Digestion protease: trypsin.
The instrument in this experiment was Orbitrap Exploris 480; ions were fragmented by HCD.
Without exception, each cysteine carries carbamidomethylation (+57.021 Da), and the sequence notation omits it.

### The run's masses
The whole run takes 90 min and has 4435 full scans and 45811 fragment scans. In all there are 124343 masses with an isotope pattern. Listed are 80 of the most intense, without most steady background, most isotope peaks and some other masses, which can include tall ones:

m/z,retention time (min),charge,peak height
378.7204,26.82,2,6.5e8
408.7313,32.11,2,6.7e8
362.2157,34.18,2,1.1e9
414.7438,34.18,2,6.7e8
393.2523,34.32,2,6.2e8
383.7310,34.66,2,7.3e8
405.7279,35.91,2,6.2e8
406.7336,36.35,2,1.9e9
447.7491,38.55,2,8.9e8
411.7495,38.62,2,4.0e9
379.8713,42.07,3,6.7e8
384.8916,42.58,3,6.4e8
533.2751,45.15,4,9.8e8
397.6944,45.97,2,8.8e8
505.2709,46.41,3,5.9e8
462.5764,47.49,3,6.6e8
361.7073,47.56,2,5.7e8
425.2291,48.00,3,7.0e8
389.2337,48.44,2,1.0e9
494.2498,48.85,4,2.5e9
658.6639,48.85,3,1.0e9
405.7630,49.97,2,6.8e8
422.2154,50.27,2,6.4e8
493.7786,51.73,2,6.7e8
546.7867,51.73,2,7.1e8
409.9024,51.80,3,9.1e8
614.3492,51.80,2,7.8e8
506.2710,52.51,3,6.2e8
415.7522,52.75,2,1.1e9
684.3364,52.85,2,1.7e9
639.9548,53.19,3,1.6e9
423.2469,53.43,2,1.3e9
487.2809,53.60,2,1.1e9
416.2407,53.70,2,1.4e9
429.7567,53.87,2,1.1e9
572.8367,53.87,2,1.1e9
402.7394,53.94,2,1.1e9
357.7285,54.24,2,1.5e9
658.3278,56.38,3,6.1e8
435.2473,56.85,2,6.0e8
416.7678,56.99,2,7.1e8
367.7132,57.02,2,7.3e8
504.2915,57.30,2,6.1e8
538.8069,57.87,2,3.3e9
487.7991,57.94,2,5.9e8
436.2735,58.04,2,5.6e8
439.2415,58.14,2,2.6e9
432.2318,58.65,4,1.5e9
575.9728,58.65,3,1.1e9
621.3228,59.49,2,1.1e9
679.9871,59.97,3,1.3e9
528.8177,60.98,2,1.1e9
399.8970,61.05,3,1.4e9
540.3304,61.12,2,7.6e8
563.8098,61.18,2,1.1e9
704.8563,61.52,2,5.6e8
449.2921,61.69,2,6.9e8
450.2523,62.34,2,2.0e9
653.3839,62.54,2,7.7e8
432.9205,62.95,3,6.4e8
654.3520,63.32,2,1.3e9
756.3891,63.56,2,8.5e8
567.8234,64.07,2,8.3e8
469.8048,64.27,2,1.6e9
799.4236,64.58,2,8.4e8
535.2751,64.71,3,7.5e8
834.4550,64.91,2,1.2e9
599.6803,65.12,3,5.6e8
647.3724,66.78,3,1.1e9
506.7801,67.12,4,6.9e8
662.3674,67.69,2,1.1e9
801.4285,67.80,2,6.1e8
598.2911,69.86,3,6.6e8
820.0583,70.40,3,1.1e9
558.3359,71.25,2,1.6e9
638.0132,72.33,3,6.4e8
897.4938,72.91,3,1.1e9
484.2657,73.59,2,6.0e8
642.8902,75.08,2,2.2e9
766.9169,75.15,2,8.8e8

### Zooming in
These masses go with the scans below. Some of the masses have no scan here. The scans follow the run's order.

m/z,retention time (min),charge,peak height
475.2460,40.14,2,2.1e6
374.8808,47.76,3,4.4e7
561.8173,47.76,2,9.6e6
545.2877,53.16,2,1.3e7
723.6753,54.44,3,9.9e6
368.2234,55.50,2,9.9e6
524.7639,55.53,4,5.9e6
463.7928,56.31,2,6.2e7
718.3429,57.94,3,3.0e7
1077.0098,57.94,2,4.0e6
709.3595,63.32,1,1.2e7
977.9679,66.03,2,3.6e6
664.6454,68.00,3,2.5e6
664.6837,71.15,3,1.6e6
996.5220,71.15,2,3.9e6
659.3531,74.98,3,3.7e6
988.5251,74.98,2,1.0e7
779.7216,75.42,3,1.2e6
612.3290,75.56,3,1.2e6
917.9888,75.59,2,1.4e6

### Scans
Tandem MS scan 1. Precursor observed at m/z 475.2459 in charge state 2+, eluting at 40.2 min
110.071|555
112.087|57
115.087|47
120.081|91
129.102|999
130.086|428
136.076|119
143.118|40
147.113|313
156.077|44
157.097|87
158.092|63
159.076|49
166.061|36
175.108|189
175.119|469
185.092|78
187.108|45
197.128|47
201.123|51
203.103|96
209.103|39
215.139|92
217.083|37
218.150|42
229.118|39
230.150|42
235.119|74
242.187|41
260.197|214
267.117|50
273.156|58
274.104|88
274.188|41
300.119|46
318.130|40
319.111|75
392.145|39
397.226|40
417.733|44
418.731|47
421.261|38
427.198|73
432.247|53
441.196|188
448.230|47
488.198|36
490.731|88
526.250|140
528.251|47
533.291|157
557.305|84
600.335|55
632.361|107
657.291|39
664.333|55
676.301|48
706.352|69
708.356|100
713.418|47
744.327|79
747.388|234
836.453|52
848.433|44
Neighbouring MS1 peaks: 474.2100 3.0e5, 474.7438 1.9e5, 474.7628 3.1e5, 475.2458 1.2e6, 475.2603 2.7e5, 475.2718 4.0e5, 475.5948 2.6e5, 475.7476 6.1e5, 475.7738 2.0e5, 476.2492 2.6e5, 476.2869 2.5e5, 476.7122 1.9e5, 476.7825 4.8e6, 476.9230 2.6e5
Fragment matches:
y1-H2O 129.102
y1-NH3 130.086
y1 147.113
y7 747.388
y2 260.197
a2 175.108
y5 533.291
y6 632.361
b2 203.103
TGD internal 274.104
b2-H2O 185.092
y4 432.247
b3-H2O 300.119
y8 848.433
y2-H2O 242.187
b3 318.130
Proposed sequence: TTDVTGDIK
Certainty: near certain

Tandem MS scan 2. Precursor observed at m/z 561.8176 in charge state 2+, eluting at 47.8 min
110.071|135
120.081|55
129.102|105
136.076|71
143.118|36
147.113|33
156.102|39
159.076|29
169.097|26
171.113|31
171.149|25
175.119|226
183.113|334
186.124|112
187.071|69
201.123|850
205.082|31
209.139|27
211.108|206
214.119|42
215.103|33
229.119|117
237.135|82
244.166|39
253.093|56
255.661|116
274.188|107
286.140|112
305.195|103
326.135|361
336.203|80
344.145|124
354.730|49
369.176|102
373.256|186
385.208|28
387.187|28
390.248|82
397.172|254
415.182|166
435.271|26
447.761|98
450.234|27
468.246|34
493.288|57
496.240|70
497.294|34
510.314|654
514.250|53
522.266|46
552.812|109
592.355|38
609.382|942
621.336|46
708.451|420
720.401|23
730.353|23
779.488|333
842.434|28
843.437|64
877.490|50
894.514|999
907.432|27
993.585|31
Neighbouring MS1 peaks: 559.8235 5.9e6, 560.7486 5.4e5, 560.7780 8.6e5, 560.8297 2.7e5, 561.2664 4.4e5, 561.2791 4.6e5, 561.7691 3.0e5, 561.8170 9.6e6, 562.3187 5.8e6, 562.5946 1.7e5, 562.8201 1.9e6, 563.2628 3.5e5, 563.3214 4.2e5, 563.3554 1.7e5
Fragment matches:
y8 894.514
y5 609.382
a2 201.123
y4 510.314
y6 708.451
b3-H2O 326.135
y7 779.488
b4-H2O 397.172
y1 175.119
b2-H2O 211.108
y3 373.256
b4 415.182
imm H 110.071
b3 344.145
b2 229.119
VDA internal 286.140
prec-H2O²⁺ 552.812
y2 274.188
y5²⁺ 305.195
y8²⁺ 447.761
VH internal 237.135
y7²⁺ 390.248
VVH internal 336.203
b5-H2O 496.240
DA internal 187.071
y4-NH3 493.288
b5 514.250
y8-NH3 877.490
y6²⁺ 354.730
y5-NH3 592.355
AV-CO internal 143.118
y9²⁺ 497.294
VD internal 215.103
AV internal 171.113
y9 993.585
DA-CO internal 159.076
VDAV internal 385.208
a4 387.187
VH-CO internal 209.139
VVHV internal 435.271
Proposed sequence: EVDAVVHVVR
Certainty: near certain

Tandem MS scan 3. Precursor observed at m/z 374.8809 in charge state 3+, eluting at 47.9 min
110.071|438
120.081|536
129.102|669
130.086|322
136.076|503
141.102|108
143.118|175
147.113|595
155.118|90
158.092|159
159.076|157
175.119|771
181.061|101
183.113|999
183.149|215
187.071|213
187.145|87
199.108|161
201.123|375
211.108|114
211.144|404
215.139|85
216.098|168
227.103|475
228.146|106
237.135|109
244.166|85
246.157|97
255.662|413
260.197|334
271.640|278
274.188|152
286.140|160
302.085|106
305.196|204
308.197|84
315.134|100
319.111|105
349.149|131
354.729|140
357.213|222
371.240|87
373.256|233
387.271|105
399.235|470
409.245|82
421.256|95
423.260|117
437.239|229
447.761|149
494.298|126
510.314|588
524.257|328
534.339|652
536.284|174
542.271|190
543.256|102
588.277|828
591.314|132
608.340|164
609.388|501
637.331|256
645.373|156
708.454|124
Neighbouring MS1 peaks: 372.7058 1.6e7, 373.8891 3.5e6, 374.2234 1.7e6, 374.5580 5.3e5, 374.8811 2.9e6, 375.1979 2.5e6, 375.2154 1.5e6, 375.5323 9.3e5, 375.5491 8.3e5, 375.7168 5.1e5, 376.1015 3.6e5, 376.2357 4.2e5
Same neutral mass as scan 2, in a different charge state and at about the same time. Shared peaks include scan 2's y2, y3, y4, y5, y5²⁺, y6, y6²⁺ and y8²⁺.
Fragment matches:
y1 175.119
y4 510.314
y5 609.388
imm H 110.071
y4²⁺ 255.662
a2 201.123
y3 373.256
y5²⁺ 305.196
VDA internal 286.140
y1-NH3 158.092
y2 274.188
y8²⁺ 447.761
y6²⁺ 354.729
y6 708.454
b2-H2O 211.108
Proposed sequence: EVDAVVHVVR
Certainty: near certain
Looks chimeric with: KAAAGINAYLK [z=3] - y1 147.113, y2 260.197, b5 399.235, y3 423.260, y4 494.298, y5 608.340

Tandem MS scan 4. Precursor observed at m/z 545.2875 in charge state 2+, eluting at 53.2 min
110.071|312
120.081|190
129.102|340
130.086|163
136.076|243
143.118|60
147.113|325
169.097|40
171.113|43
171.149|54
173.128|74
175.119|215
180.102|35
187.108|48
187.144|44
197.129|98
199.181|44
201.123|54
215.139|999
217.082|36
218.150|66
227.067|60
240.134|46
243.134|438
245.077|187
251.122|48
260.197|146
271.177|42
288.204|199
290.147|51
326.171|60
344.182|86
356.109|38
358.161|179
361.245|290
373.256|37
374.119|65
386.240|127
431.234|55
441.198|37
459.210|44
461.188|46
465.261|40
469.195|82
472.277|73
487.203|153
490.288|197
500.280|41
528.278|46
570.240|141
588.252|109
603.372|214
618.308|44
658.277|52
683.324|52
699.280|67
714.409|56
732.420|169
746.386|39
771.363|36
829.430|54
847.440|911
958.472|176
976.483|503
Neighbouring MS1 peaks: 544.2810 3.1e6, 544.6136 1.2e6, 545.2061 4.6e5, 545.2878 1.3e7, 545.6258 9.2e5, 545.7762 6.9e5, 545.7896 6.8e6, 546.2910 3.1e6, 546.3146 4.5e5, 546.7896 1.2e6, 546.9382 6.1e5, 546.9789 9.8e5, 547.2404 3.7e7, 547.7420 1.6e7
Fragment matches:
a2 215.139
y7 847.440
y8 976.483
b2 243.134
y1-H2O 129.102
y1 147.113
y3 361.245
y5 603.372
y4 490.288
ED internal 245.077
b3 358.161
y8-H2O 958.472
y6 732.420
y1-NH3 130.086
b4 487.203
y2 260.197
LET internal 344.182
b4-H2O 469.195
y4-H2O 472.277
EDE internal 374.119
LET-H2O internal 326.171
ED-H2O internal 227.067
y6-H2O 714.409
y7-H2O 829.430
a4 459.210
EDE-H2O internal 356.109
ED-CO internal 217.082
Proposed sequence: LEDELETLK
Certainty: near certain

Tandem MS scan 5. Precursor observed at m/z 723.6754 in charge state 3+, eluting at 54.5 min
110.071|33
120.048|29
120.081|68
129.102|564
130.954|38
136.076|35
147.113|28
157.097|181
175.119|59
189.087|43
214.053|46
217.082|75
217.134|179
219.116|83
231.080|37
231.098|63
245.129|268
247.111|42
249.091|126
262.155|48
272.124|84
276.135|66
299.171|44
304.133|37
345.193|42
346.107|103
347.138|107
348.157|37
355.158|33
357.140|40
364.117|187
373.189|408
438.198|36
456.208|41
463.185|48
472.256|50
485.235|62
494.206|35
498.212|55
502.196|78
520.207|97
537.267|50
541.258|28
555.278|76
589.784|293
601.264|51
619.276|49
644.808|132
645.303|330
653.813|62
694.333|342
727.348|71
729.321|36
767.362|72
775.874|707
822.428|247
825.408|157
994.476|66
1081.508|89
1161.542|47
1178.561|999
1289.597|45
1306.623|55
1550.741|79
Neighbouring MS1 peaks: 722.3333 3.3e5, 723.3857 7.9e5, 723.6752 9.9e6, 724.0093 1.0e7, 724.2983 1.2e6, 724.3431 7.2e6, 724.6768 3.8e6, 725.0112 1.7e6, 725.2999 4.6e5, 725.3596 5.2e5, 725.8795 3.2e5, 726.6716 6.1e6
Fragment matches:
y10 1178.561
y13²⁺ 775.874
a2 129.102
PFQ internal 373.189
y5 694.333
y11-NH3²⁺ 645.303
y10²⁺ 589.784
PF internal 245.129
y6 822.428
DTM(ox) internal 364.117
b2 157.097
PF-CO internal 217.134
y14²⁺ 825.408
y11-H2O²⁺ 644.808
TM(ox) internal 249.091
DTM(ox)-H2O internal 346.107
b5 520.207
y9 1081.508
b3 272.124
M(ox)V-CO internal 219.116
y13 1550.741
b5-H2O 502.196
b6-CH4SO 555.278
DT internal 217.082
y13-NH3²⁺ 767.362
y12²⁺ 727.348
imm F 120.081
FQ internal 276.135
y8 994.476
PSGDK internal 485.235
y11²⁺ 653.813
y1 175.119
y3 498.212
y11 1306.623
b6-H2O 601.264
VPFQ internal 472.256
b6 619.276
VDTM(ox) internal 463.185
y10-NH3 1161.542
y11-NH3 1289.597
DT-CO internal 189.087
M(ox)V internal 247.111
b5-CH4SO 456.208
PSGD internal 357.140
TM(ox)-H2O internal 231.080
TM(ox)V internal 348.157
imm Y 136.076
b4-H2O 355.158
y9²⁺ 541.258
Proposed sequence: GVDTM(ox)VPFQPSGDKPVYCR
Certainty: near certain

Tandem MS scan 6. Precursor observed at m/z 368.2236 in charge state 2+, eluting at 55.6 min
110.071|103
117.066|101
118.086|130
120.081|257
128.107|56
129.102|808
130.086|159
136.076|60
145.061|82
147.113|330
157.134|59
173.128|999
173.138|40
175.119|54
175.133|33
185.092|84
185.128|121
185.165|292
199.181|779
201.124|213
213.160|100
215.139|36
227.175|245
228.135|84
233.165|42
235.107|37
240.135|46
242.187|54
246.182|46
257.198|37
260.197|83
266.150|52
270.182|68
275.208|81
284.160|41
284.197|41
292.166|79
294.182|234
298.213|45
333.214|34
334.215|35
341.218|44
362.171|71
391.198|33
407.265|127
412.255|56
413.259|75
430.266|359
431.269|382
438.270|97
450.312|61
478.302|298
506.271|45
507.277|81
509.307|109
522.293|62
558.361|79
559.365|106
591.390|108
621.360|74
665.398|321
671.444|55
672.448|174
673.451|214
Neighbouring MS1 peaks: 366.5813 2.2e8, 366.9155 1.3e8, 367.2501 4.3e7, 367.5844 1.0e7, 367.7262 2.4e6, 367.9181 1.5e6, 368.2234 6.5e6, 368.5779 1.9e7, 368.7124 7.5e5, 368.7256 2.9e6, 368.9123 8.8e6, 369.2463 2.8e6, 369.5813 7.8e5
Fragment matches:
y1-H2O 129.102
y1 147.113
y4 478.302
imm F 120.081
y2 294.182
y1-NH3 130.086
y3 407.265
y5 591.390
a2 117.066
b2 145.061
b3-H2O 240.135
Proposed sequence: GSIALFK
Certainty: very likely

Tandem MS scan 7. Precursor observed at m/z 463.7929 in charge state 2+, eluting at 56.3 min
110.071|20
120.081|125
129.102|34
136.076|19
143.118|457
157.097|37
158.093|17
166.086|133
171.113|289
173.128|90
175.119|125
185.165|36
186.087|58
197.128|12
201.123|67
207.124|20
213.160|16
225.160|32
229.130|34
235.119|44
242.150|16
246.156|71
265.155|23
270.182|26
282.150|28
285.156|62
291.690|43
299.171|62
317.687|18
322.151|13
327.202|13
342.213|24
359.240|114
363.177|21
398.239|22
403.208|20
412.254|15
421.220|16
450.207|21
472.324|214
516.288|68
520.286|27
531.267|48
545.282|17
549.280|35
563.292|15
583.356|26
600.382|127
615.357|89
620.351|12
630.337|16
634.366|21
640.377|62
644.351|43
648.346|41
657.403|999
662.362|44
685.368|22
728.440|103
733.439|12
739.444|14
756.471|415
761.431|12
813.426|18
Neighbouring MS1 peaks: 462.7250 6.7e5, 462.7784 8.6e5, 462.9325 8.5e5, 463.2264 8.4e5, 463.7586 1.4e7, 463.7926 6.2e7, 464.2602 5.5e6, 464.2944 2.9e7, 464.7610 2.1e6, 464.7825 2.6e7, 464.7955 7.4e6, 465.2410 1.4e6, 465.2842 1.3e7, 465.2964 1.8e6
Fragment matches:
y6 657.403
a2 143.118
y7 756.471
b2 171.113
y4 472.324
y5 600.382
y1 175.119
y3 359.240
y2 246.156
VGQ internal 285.156
GQI internal 299.171
y6-NH3 640.377
GQ internal 186.087
VG internal 157.097
LV-CO internal 185.165
y2-NH3 229.130
VG-CO internal 129.102
y5-NH3 583.356
b3 270.182
y3-NH3 342.213
LVGQ internal 398.239
y1-NH3 158.093
QI internal 242.150
LV internal 213.160
GQII internal 412.254
y7-NH3 739.444
b4 327.202
Proposed sequence: GLVGQIIAR
Certainty: near certain

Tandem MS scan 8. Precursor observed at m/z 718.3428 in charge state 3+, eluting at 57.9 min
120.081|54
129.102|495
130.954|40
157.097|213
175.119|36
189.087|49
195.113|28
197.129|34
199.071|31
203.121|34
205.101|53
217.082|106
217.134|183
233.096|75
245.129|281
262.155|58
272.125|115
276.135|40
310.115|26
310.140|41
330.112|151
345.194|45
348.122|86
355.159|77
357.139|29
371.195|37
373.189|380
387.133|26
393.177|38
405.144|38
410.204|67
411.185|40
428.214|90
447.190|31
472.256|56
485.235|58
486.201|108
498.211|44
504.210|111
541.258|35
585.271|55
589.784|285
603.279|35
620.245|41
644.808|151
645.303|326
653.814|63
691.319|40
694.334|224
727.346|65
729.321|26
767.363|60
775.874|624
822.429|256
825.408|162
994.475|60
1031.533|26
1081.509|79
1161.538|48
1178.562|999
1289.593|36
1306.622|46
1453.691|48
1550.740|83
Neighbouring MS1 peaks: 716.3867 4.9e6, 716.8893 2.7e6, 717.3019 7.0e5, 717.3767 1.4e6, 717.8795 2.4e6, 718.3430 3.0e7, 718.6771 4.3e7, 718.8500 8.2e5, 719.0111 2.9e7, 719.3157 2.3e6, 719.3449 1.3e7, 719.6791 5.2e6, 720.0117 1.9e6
Compared with scan 5, this peptide measures about 16.00 Da lighter. Shared peaks include that scan's y10, y10²⁺, y11, y11²⁺, y12²⁺, y13, y13²⁺ and y14²⁺. Shifted by that mass: scan 5's b5 to 504.210, b6 to 603.279.
Fragment matches:
y10 1178.562
y13²⁺ 775.874
a2 129.102
PFQ internal 373.189
y11-NH3²⁺ 645.303
y10²⁺ 589.784
PF internal 245.129
y6 822.429
y5 694.334
b2 157.097
PF-CO internal 217.134
y14²⁺ 825.408
y11-H2O²⁺ 644.808
DTM-H2O internal 330.112
b3 272.125
b5 504.210
b5-H2O 486.201
DT internal 217.082
DTM internal 348.122
y13 1550.740
y9 1081.509
b4-H2O 355.159
TM internal 233.096
y12²⁺ 727.346
y11²⁺ 653.814
y13-NH3²⁺ 767.363
y8 994.475
PSGDK internal 485.235
VPFQ internal 472.256
b6-H2O 585.271
imm F 120.081
TM-CO internal 205.101
DT-CO internal 189.087
y12 1453.691
y10-NH3 1161.538
y11 1306.622
y3 498.211
FQ internal 276.135
y1 175.119
y11-NH3 1289.593
y9²⁺ 541.258
b6 603.279
VP internal 197.129
DT-H2O internal 199.071
VDTM internal 447.190
PSGD internal 357.139
Proposed sequence: GVDTMVPFQPSGDKPVYCR
Certainty: near certain

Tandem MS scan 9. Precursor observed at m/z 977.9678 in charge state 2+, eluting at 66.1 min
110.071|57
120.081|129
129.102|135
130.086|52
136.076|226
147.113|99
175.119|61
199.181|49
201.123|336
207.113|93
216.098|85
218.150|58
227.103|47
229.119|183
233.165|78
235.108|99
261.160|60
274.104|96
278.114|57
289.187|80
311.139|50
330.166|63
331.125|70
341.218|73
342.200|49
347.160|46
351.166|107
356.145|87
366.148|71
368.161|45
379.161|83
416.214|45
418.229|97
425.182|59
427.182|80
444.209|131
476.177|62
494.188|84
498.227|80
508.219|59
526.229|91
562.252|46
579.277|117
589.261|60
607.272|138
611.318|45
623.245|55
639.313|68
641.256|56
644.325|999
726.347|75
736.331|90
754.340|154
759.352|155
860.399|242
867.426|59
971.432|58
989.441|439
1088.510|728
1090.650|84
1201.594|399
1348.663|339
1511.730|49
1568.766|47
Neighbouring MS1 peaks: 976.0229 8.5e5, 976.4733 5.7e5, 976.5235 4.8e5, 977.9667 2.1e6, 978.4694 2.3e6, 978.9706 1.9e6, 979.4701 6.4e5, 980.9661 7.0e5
Fragment matches:
y6 644.325
y10 1088.510
y9 989.441
y11 1201.594
y12 1348.663
a2 201.123
y8 860.399
imm Y 136.076
b2 229.119
y7 759.352
b7 754.340
b6 607.272
y1-H2O 129.102
b5 444.209
imm F 120.081
a6 579.277
y1 147.113
y4 418.229
b7-H2O 736.331
PEE internal 356.145
TGG internal 216.098
TGGY internal 379.161
y3 289.187
PEEA internal 427.182
FI-CO internal 233.165
a7 726.347
b3 330.166
b6-H2O 589.261
FI internal 261.160
b8 867.426
GGYF internal 425.182
y9-H2O 971.432
y2 218.150
GGY internal 278.114
y1-NH3 130.086
YF internal 311.139
y13 1511.730
IVE internal 342.200
PE internal 227.103
GYF internal 368.161
a5 416.214
Proposed sequence: DITGGYFIVETDPEEAAK
Certainty: near certain

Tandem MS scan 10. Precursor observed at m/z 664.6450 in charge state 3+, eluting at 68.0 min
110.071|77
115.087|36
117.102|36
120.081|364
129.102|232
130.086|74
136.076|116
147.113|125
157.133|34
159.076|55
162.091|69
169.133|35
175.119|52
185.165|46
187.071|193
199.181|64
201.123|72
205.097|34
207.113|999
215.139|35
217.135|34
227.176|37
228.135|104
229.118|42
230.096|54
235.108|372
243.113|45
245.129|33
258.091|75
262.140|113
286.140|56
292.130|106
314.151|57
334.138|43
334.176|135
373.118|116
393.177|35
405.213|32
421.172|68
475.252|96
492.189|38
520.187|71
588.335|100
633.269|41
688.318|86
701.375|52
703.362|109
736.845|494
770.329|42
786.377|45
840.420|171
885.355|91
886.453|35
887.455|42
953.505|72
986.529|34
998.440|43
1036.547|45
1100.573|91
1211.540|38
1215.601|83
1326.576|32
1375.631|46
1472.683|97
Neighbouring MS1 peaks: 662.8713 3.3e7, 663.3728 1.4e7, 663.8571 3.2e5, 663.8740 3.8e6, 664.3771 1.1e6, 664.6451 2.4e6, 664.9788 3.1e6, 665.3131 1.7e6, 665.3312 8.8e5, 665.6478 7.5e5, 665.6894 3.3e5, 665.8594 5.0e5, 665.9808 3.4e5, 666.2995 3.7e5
Fragment matches:
a2 207.113
y13²⁺ 736.845
b2 235.108
imm F 120.081
y1-H2O 129.102
GE internal 187.071
y8 840.420
y1 147.113
PCD internal 373.118
y2 262.140
y7 703.362
b3 292.130
IGG internal 228.135
y6 588.335
y13 1472.683
y5 475.252
y10 1100.573
y12²⁺ 688.318
y11 1215.601
imm H 110.071
PC internal 258.091
y1-NH3 130.086
y9 953.505
EV-CO internal 201.123
PCDF internal 520.187
b4 421.172
GEV internal 286.140
GE-CO internal 159.076
PC-CO internal 230.096
y12 1375.631
y14²⁺ 786.377
FGE internal 334.138
PCDFLH internal 770.329
EV internal 229.118
PCDFL internal 633.269
a4 393.177
FG internal 205.097
Proposed sequence: SFGEVPCDFLHDIGGVDK
Certainty: near certain

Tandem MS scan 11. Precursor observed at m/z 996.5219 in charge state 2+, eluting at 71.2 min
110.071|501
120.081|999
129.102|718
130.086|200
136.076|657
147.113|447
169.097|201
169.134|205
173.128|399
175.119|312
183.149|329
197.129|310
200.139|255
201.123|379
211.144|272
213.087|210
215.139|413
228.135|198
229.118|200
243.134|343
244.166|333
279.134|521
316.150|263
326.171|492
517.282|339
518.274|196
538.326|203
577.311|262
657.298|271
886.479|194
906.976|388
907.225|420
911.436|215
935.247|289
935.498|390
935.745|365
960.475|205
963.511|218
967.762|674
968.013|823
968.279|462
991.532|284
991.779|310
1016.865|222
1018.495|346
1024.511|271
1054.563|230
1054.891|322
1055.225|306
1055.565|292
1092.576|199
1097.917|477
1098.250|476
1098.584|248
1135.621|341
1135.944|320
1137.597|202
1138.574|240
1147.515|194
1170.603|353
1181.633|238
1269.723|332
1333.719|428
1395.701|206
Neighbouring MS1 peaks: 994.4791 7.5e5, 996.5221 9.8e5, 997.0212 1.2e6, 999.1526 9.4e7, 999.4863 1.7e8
Fragment matches:
y1-H2O 129.102
b3-H2O 326.171
y1 147.113
y12 1333.719
a2 215.139
b2 243.134
y12-CH4SO 1269.723
y9 1024.511
y8 911.436
y10 1137.597
y1-NH3 130.086
Proposed sequence: ELTVDTPVIITAM(ox)TWTGK
Certainty: very likely

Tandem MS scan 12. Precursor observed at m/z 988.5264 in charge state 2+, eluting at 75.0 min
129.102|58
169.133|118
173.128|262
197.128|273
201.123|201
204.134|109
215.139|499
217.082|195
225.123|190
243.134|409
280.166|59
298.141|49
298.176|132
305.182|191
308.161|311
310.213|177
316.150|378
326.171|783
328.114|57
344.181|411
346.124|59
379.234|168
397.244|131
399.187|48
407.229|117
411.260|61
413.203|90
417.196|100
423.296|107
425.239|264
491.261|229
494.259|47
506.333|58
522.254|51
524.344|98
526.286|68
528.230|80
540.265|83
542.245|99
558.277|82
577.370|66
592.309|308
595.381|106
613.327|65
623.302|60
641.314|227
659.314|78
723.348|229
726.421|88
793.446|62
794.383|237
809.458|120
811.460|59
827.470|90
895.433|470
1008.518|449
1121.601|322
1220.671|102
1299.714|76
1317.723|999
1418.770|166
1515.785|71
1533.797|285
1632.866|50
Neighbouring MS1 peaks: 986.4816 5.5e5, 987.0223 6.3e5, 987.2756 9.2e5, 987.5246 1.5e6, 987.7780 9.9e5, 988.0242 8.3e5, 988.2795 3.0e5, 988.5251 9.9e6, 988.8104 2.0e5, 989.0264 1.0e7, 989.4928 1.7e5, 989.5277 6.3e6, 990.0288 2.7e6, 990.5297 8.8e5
Compared with scan 11, the neutral mass is about 15.99 Da lighter. Shared peaks include scan 11's b2. Shifted by that mass: that scan's y8 to 895.433, y9 to 1008.518, y10 to 1121.601, y12 to 1317.723.
Fragment matches:
y12 1317.723
b3-H2O 326.171
a2 215.139
y8 895.433
y9 1008.518
b3 344.181
b2 243.134
TVD internal 316.150
y10 1121.601
y5 592.309
y14 1533.797
PV internal 197.128
b4-H2O 425.239
TV-CO internal 173.128
y7 794.383
y4 491.261
y6 723.348
b6-H2O 641.314
TV internal 201.123
DT internal 217.082
y3 305.182
b2-H2O 225.123
PVI internal 310.213
y13 1418.770
TPV internal 298.176
PV-CO internal 169.133
y2 204.134
PVII internal 423.296
PVIITA internal 595.381
y11 1220.671
TVDT internal 417.196
PVIIT internal 524.344
VDTP internal 413.203
b5-H2O 540.265
b5 558.277
y12-H2O 1299.714
y14-H2O 1515.785
TPVI internal 411.260
TPV-H2O internal 280.166
y1-H2O 129.102
y15 1632.866
TVD-H2O internal 298.141
Proposed sequence: ELTVDTPVIITAMTWTGK
Certainty: near certain

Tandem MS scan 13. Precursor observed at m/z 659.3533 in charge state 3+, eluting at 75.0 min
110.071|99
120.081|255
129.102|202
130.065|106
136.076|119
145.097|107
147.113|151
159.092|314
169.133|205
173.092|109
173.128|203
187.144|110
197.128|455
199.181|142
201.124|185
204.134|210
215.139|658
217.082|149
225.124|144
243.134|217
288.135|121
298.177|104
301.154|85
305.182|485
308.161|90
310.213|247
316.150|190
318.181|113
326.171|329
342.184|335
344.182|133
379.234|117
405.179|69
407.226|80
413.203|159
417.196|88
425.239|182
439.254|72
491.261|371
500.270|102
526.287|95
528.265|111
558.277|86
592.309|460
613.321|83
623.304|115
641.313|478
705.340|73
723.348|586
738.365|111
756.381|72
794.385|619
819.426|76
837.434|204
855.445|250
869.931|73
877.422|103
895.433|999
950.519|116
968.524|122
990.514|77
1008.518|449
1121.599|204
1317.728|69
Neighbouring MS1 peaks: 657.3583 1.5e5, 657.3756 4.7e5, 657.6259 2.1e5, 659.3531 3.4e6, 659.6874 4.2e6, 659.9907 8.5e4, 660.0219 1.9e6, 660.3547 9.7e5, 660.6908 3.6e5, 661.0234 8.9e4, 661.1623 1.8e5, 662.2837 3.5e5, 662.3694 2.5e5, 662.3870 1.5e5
Same neutral mass as scan 12, in a different charge state and at about the same time. The peaks in common include that scan's y4, y5, y6, y7, y8, y9, y10 and y12.
Fragment matches:
y8 895.433
a2 215.139
y7 794.385
y6 723.348
y3 305.182
b6-H2O 641.313
y5 592.309
PV internal 197.128
y9 1008.518
y4 491.261
b3-H2O 326.171
imm W 159.092
b8 855.445
PVI internal 310.213
b2 243.134
y2 204.134
PV-CO internal 169.133
b8-H2O 837.434
y10 1121.599
TV-CO internal 173.128
y1-H2O 129.102
TVD internal 316.150
TV internal 201.124
b4-H2O 425.239
VDTP internal 413.203
y1 147.113
DT internal 217.082
b2-H2O 225.124
b3 344.182
b9 968.524
TW internal 288.135
b9-H2O 950.519
b7-H2O 738.365
TA internal 173.092
TA-CO internal 145.097
TPV internal 298.177
y8-H2O 877.422
TVDT internal 417.196
b5 558.277
y9-H2O 990.514
y6-H2O 705.340
b7 756.381
y12 1317.728
TAMT internal 405.179
Proposed sequence: ELTVDTPVIITAMTWTGK
Certainty: near certain

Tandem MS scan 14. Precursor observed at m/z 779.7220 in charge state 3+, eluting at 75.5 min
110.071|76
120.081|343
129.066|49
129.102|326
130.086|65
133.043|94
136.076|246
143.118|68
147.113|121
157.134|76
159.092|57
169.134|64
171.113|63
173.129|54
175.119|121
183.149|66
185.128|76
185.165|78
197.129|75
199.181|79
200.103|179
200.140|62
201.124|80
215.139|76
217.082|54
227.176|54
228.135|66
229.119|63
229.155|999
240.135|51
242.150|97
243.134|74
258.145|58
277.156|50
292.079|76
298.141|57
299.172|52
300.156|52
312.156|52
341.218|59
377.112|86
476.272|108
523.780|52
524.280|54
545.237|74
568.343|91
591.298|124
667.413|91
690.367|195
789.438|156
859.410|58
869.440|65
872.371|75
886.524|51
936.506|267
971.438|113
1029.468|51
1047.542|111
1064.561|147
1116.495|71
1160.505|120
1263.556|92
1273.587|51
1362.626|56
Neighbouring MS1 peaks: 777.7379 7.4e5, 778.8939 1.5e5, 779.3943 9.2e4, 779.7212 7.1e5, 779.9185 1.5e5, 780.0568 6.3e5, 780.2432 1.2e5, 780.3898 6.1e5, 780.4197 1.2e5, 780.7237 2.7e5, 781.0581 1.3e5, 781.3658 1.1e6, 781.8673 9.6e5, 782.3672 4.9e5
Fragment matches:
imm F 120.081
y1-H2O 129.102
y8 936.506
y6 690.367
y7 789.438
y9 1064.561
y5 591.298
y1 147.113
b11 1160.505
y9-NH3 1047.542
y4 476.272
GAI internal 242.150
imm C(cam) 133.043
b2 292.079
b10²⁺ 545.237
y1-NH3 130.086
y2-H2O 258.145
y9-H2O²⁺+i 524.280
y9-H2O²⁺ 523.780
EGL internal 300.156
b12 1273.587
Proposed sequence: MCKPSEGLEGAIQFVVDTVEK
Certainty: near certain

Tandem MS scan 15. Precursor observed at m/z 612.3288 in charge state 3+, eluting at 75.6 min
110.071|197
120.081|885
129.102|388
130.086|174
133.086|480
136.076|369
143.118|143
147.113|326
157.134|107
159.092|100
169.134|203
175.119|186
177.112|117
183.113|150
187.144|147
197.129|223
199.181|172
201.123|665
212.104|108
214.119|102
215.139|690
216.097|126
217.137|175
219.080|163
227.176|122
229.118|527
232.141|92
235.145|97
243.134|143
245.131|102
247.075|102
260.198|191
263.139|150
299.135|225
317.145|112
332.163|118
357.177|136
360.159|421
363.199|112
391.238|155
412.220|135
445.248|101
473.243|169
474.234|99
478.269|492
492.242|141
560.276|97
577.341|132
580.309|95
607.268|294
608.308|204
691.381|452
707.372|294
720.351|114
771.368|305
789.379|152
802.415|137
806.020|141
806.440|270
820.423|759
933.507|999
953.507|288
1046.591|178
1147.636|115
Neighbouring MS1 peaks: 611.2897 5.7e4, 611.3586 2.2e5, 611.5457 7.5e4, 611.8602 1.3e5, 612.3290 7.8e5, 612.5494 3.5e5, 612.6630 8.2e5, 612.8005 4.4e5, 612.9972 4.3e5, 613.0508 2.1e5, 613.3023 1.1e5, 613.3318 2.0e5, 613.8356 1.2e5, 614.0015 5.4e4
Fragment matches:
y8 933.507
y7 820.423
TI internal 215.139
a2 201.123
b2 229.118
y4 478.269
y6 691.381
b3 360.159
y1-H2O 129.102
y1 147.113
b7-H2O 771.368
SQT-H2O internal 299.135
TI-H2O internal 197.129
y2 260.198
y9 1046.591
MI-CO internal 217.137
y1-NH3 130.086
II-CO internal 199.181
b4 473.243
SM internal 219.080
y3 391.238
b7 789.379
TI-CO internal 187.144
IE internal 243.134
y7-H2O 802.415
IEN internal 357.177
y5 577.341
SQ internal 216.097
II internal 227.176
a3 332.163
y10 1147.636
SQT internal 317.145
DM internal 247.075
MI internal 245.131
NV internal 214.119
a4 445.248
b5 560.276
Proposed sequence: LDMISQTIIENVSMLK
Certainty: near certain

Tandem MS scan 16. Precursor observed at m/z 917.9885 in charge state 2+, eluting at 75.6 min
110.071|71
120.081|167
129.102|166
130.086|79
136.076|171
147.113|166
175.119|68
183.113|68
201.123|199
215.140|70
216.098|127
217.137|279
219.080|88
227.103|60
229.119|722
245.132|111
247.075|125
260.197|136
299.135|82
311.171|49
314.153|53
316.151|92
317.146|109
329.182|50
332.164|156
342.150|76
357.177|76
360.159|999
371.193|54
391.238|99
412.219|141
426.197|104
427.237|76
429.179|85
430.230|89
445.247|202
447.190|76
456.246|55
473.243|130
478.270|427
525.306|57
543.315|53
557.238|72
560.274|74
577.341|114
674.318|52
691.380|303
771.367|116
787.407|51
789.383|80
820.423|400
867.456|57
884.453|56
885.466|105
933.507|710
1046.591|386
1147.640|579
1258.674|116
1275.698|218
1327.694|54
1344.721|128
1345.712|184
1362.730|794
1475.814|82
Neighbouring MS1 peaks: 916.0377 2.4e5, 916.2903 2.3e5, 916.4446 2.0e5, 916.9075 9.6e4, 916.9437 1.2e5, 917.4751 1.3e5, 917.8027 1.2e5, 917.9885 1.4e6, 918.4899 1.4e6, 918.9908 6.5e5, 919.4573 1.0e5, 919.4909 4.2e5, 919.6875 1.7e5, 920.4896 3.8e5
Same neutral mass as scan 15, in a different charge state and at about the same time. Shared peaks include that scan's y3, y4, y5, y6, y7, y8, y9 and y10.
Fragment matches:
b3 360.159
y12 1362.730
b2 229.119
y8 933.507
y10 1147.640
y4 478.270
y7 820.423
y9 1046.591
y6 691.380
MI-CO internal 217.137
y11 1275.698
a4 445.247
a2 201.123
y12-NH3 1345.712
y1 147.113
y1-H2O 129.102
a3 332.164
y2 260.197
b4 473.243
y12-H2O 1344.721
SQ internal 216.098
DM internal 247.075
b7-H2O 771.367
y11-NH3 1258.674
y5 577.341
MI internal 245.132
SQT internal 317.146
y3 391.238
ISQT internal 430.230
SM internal 219.080
SQT-H2O internal 299.135
y13 1475.814
b7 789.383
y1-NH3 130.086
DMIS internal 447.190
b3-H2O 342.150
IEN internal 357.177
b5 560.274
TI internal 215.140
b8-H2O 884.453
IENV internal 456.246
ISQ internal 329.182
ISQ-H2O internal 311.171
Proposed sequence: LDMISQTIIENVSMLK
Certainty: near certain

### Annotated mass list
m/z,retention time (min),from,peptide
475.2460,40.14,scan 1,TTDVTGDIK
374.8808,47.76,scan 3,EVDAVVHVVR
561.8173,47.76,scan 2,EVDAVVHVVR
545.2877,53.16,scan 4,LEDELETLK
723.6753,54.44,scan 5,GVDTM(ox)VPFQPSGDKPVYCR
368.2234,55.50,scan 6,GSIALFK
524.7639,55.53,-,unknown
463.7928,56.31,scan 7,GLVGQIIAR
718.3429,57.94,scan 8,GVDTMVPFQPSGDKPVYCR
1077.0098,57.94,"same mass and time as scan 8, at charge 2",GVDTMVPFQPSGDKPVYCR
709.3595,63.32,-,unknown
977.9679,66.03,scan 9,DITGGYFIVETDPEEAAK
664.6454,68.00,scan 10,SFGEVPCDFLHDIGGVDK
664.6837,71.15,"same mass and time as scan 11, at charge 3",ELTVDTPVIITAM(ox)TWTGK
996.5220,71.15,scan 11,ELTVDTPVIITAM(ox)TWTGK
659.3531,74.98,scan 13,ELTVDTPVIITAMTWTGK
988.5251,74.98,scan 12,ELTVDTPVIITAMTWTGK
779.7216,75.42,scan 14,MCKPSEGLEGAIQFVVDTVEK
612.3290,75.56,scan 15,LDMISQTIIENVSMLK
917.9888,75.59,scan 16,LDMISQTIIENVSMLK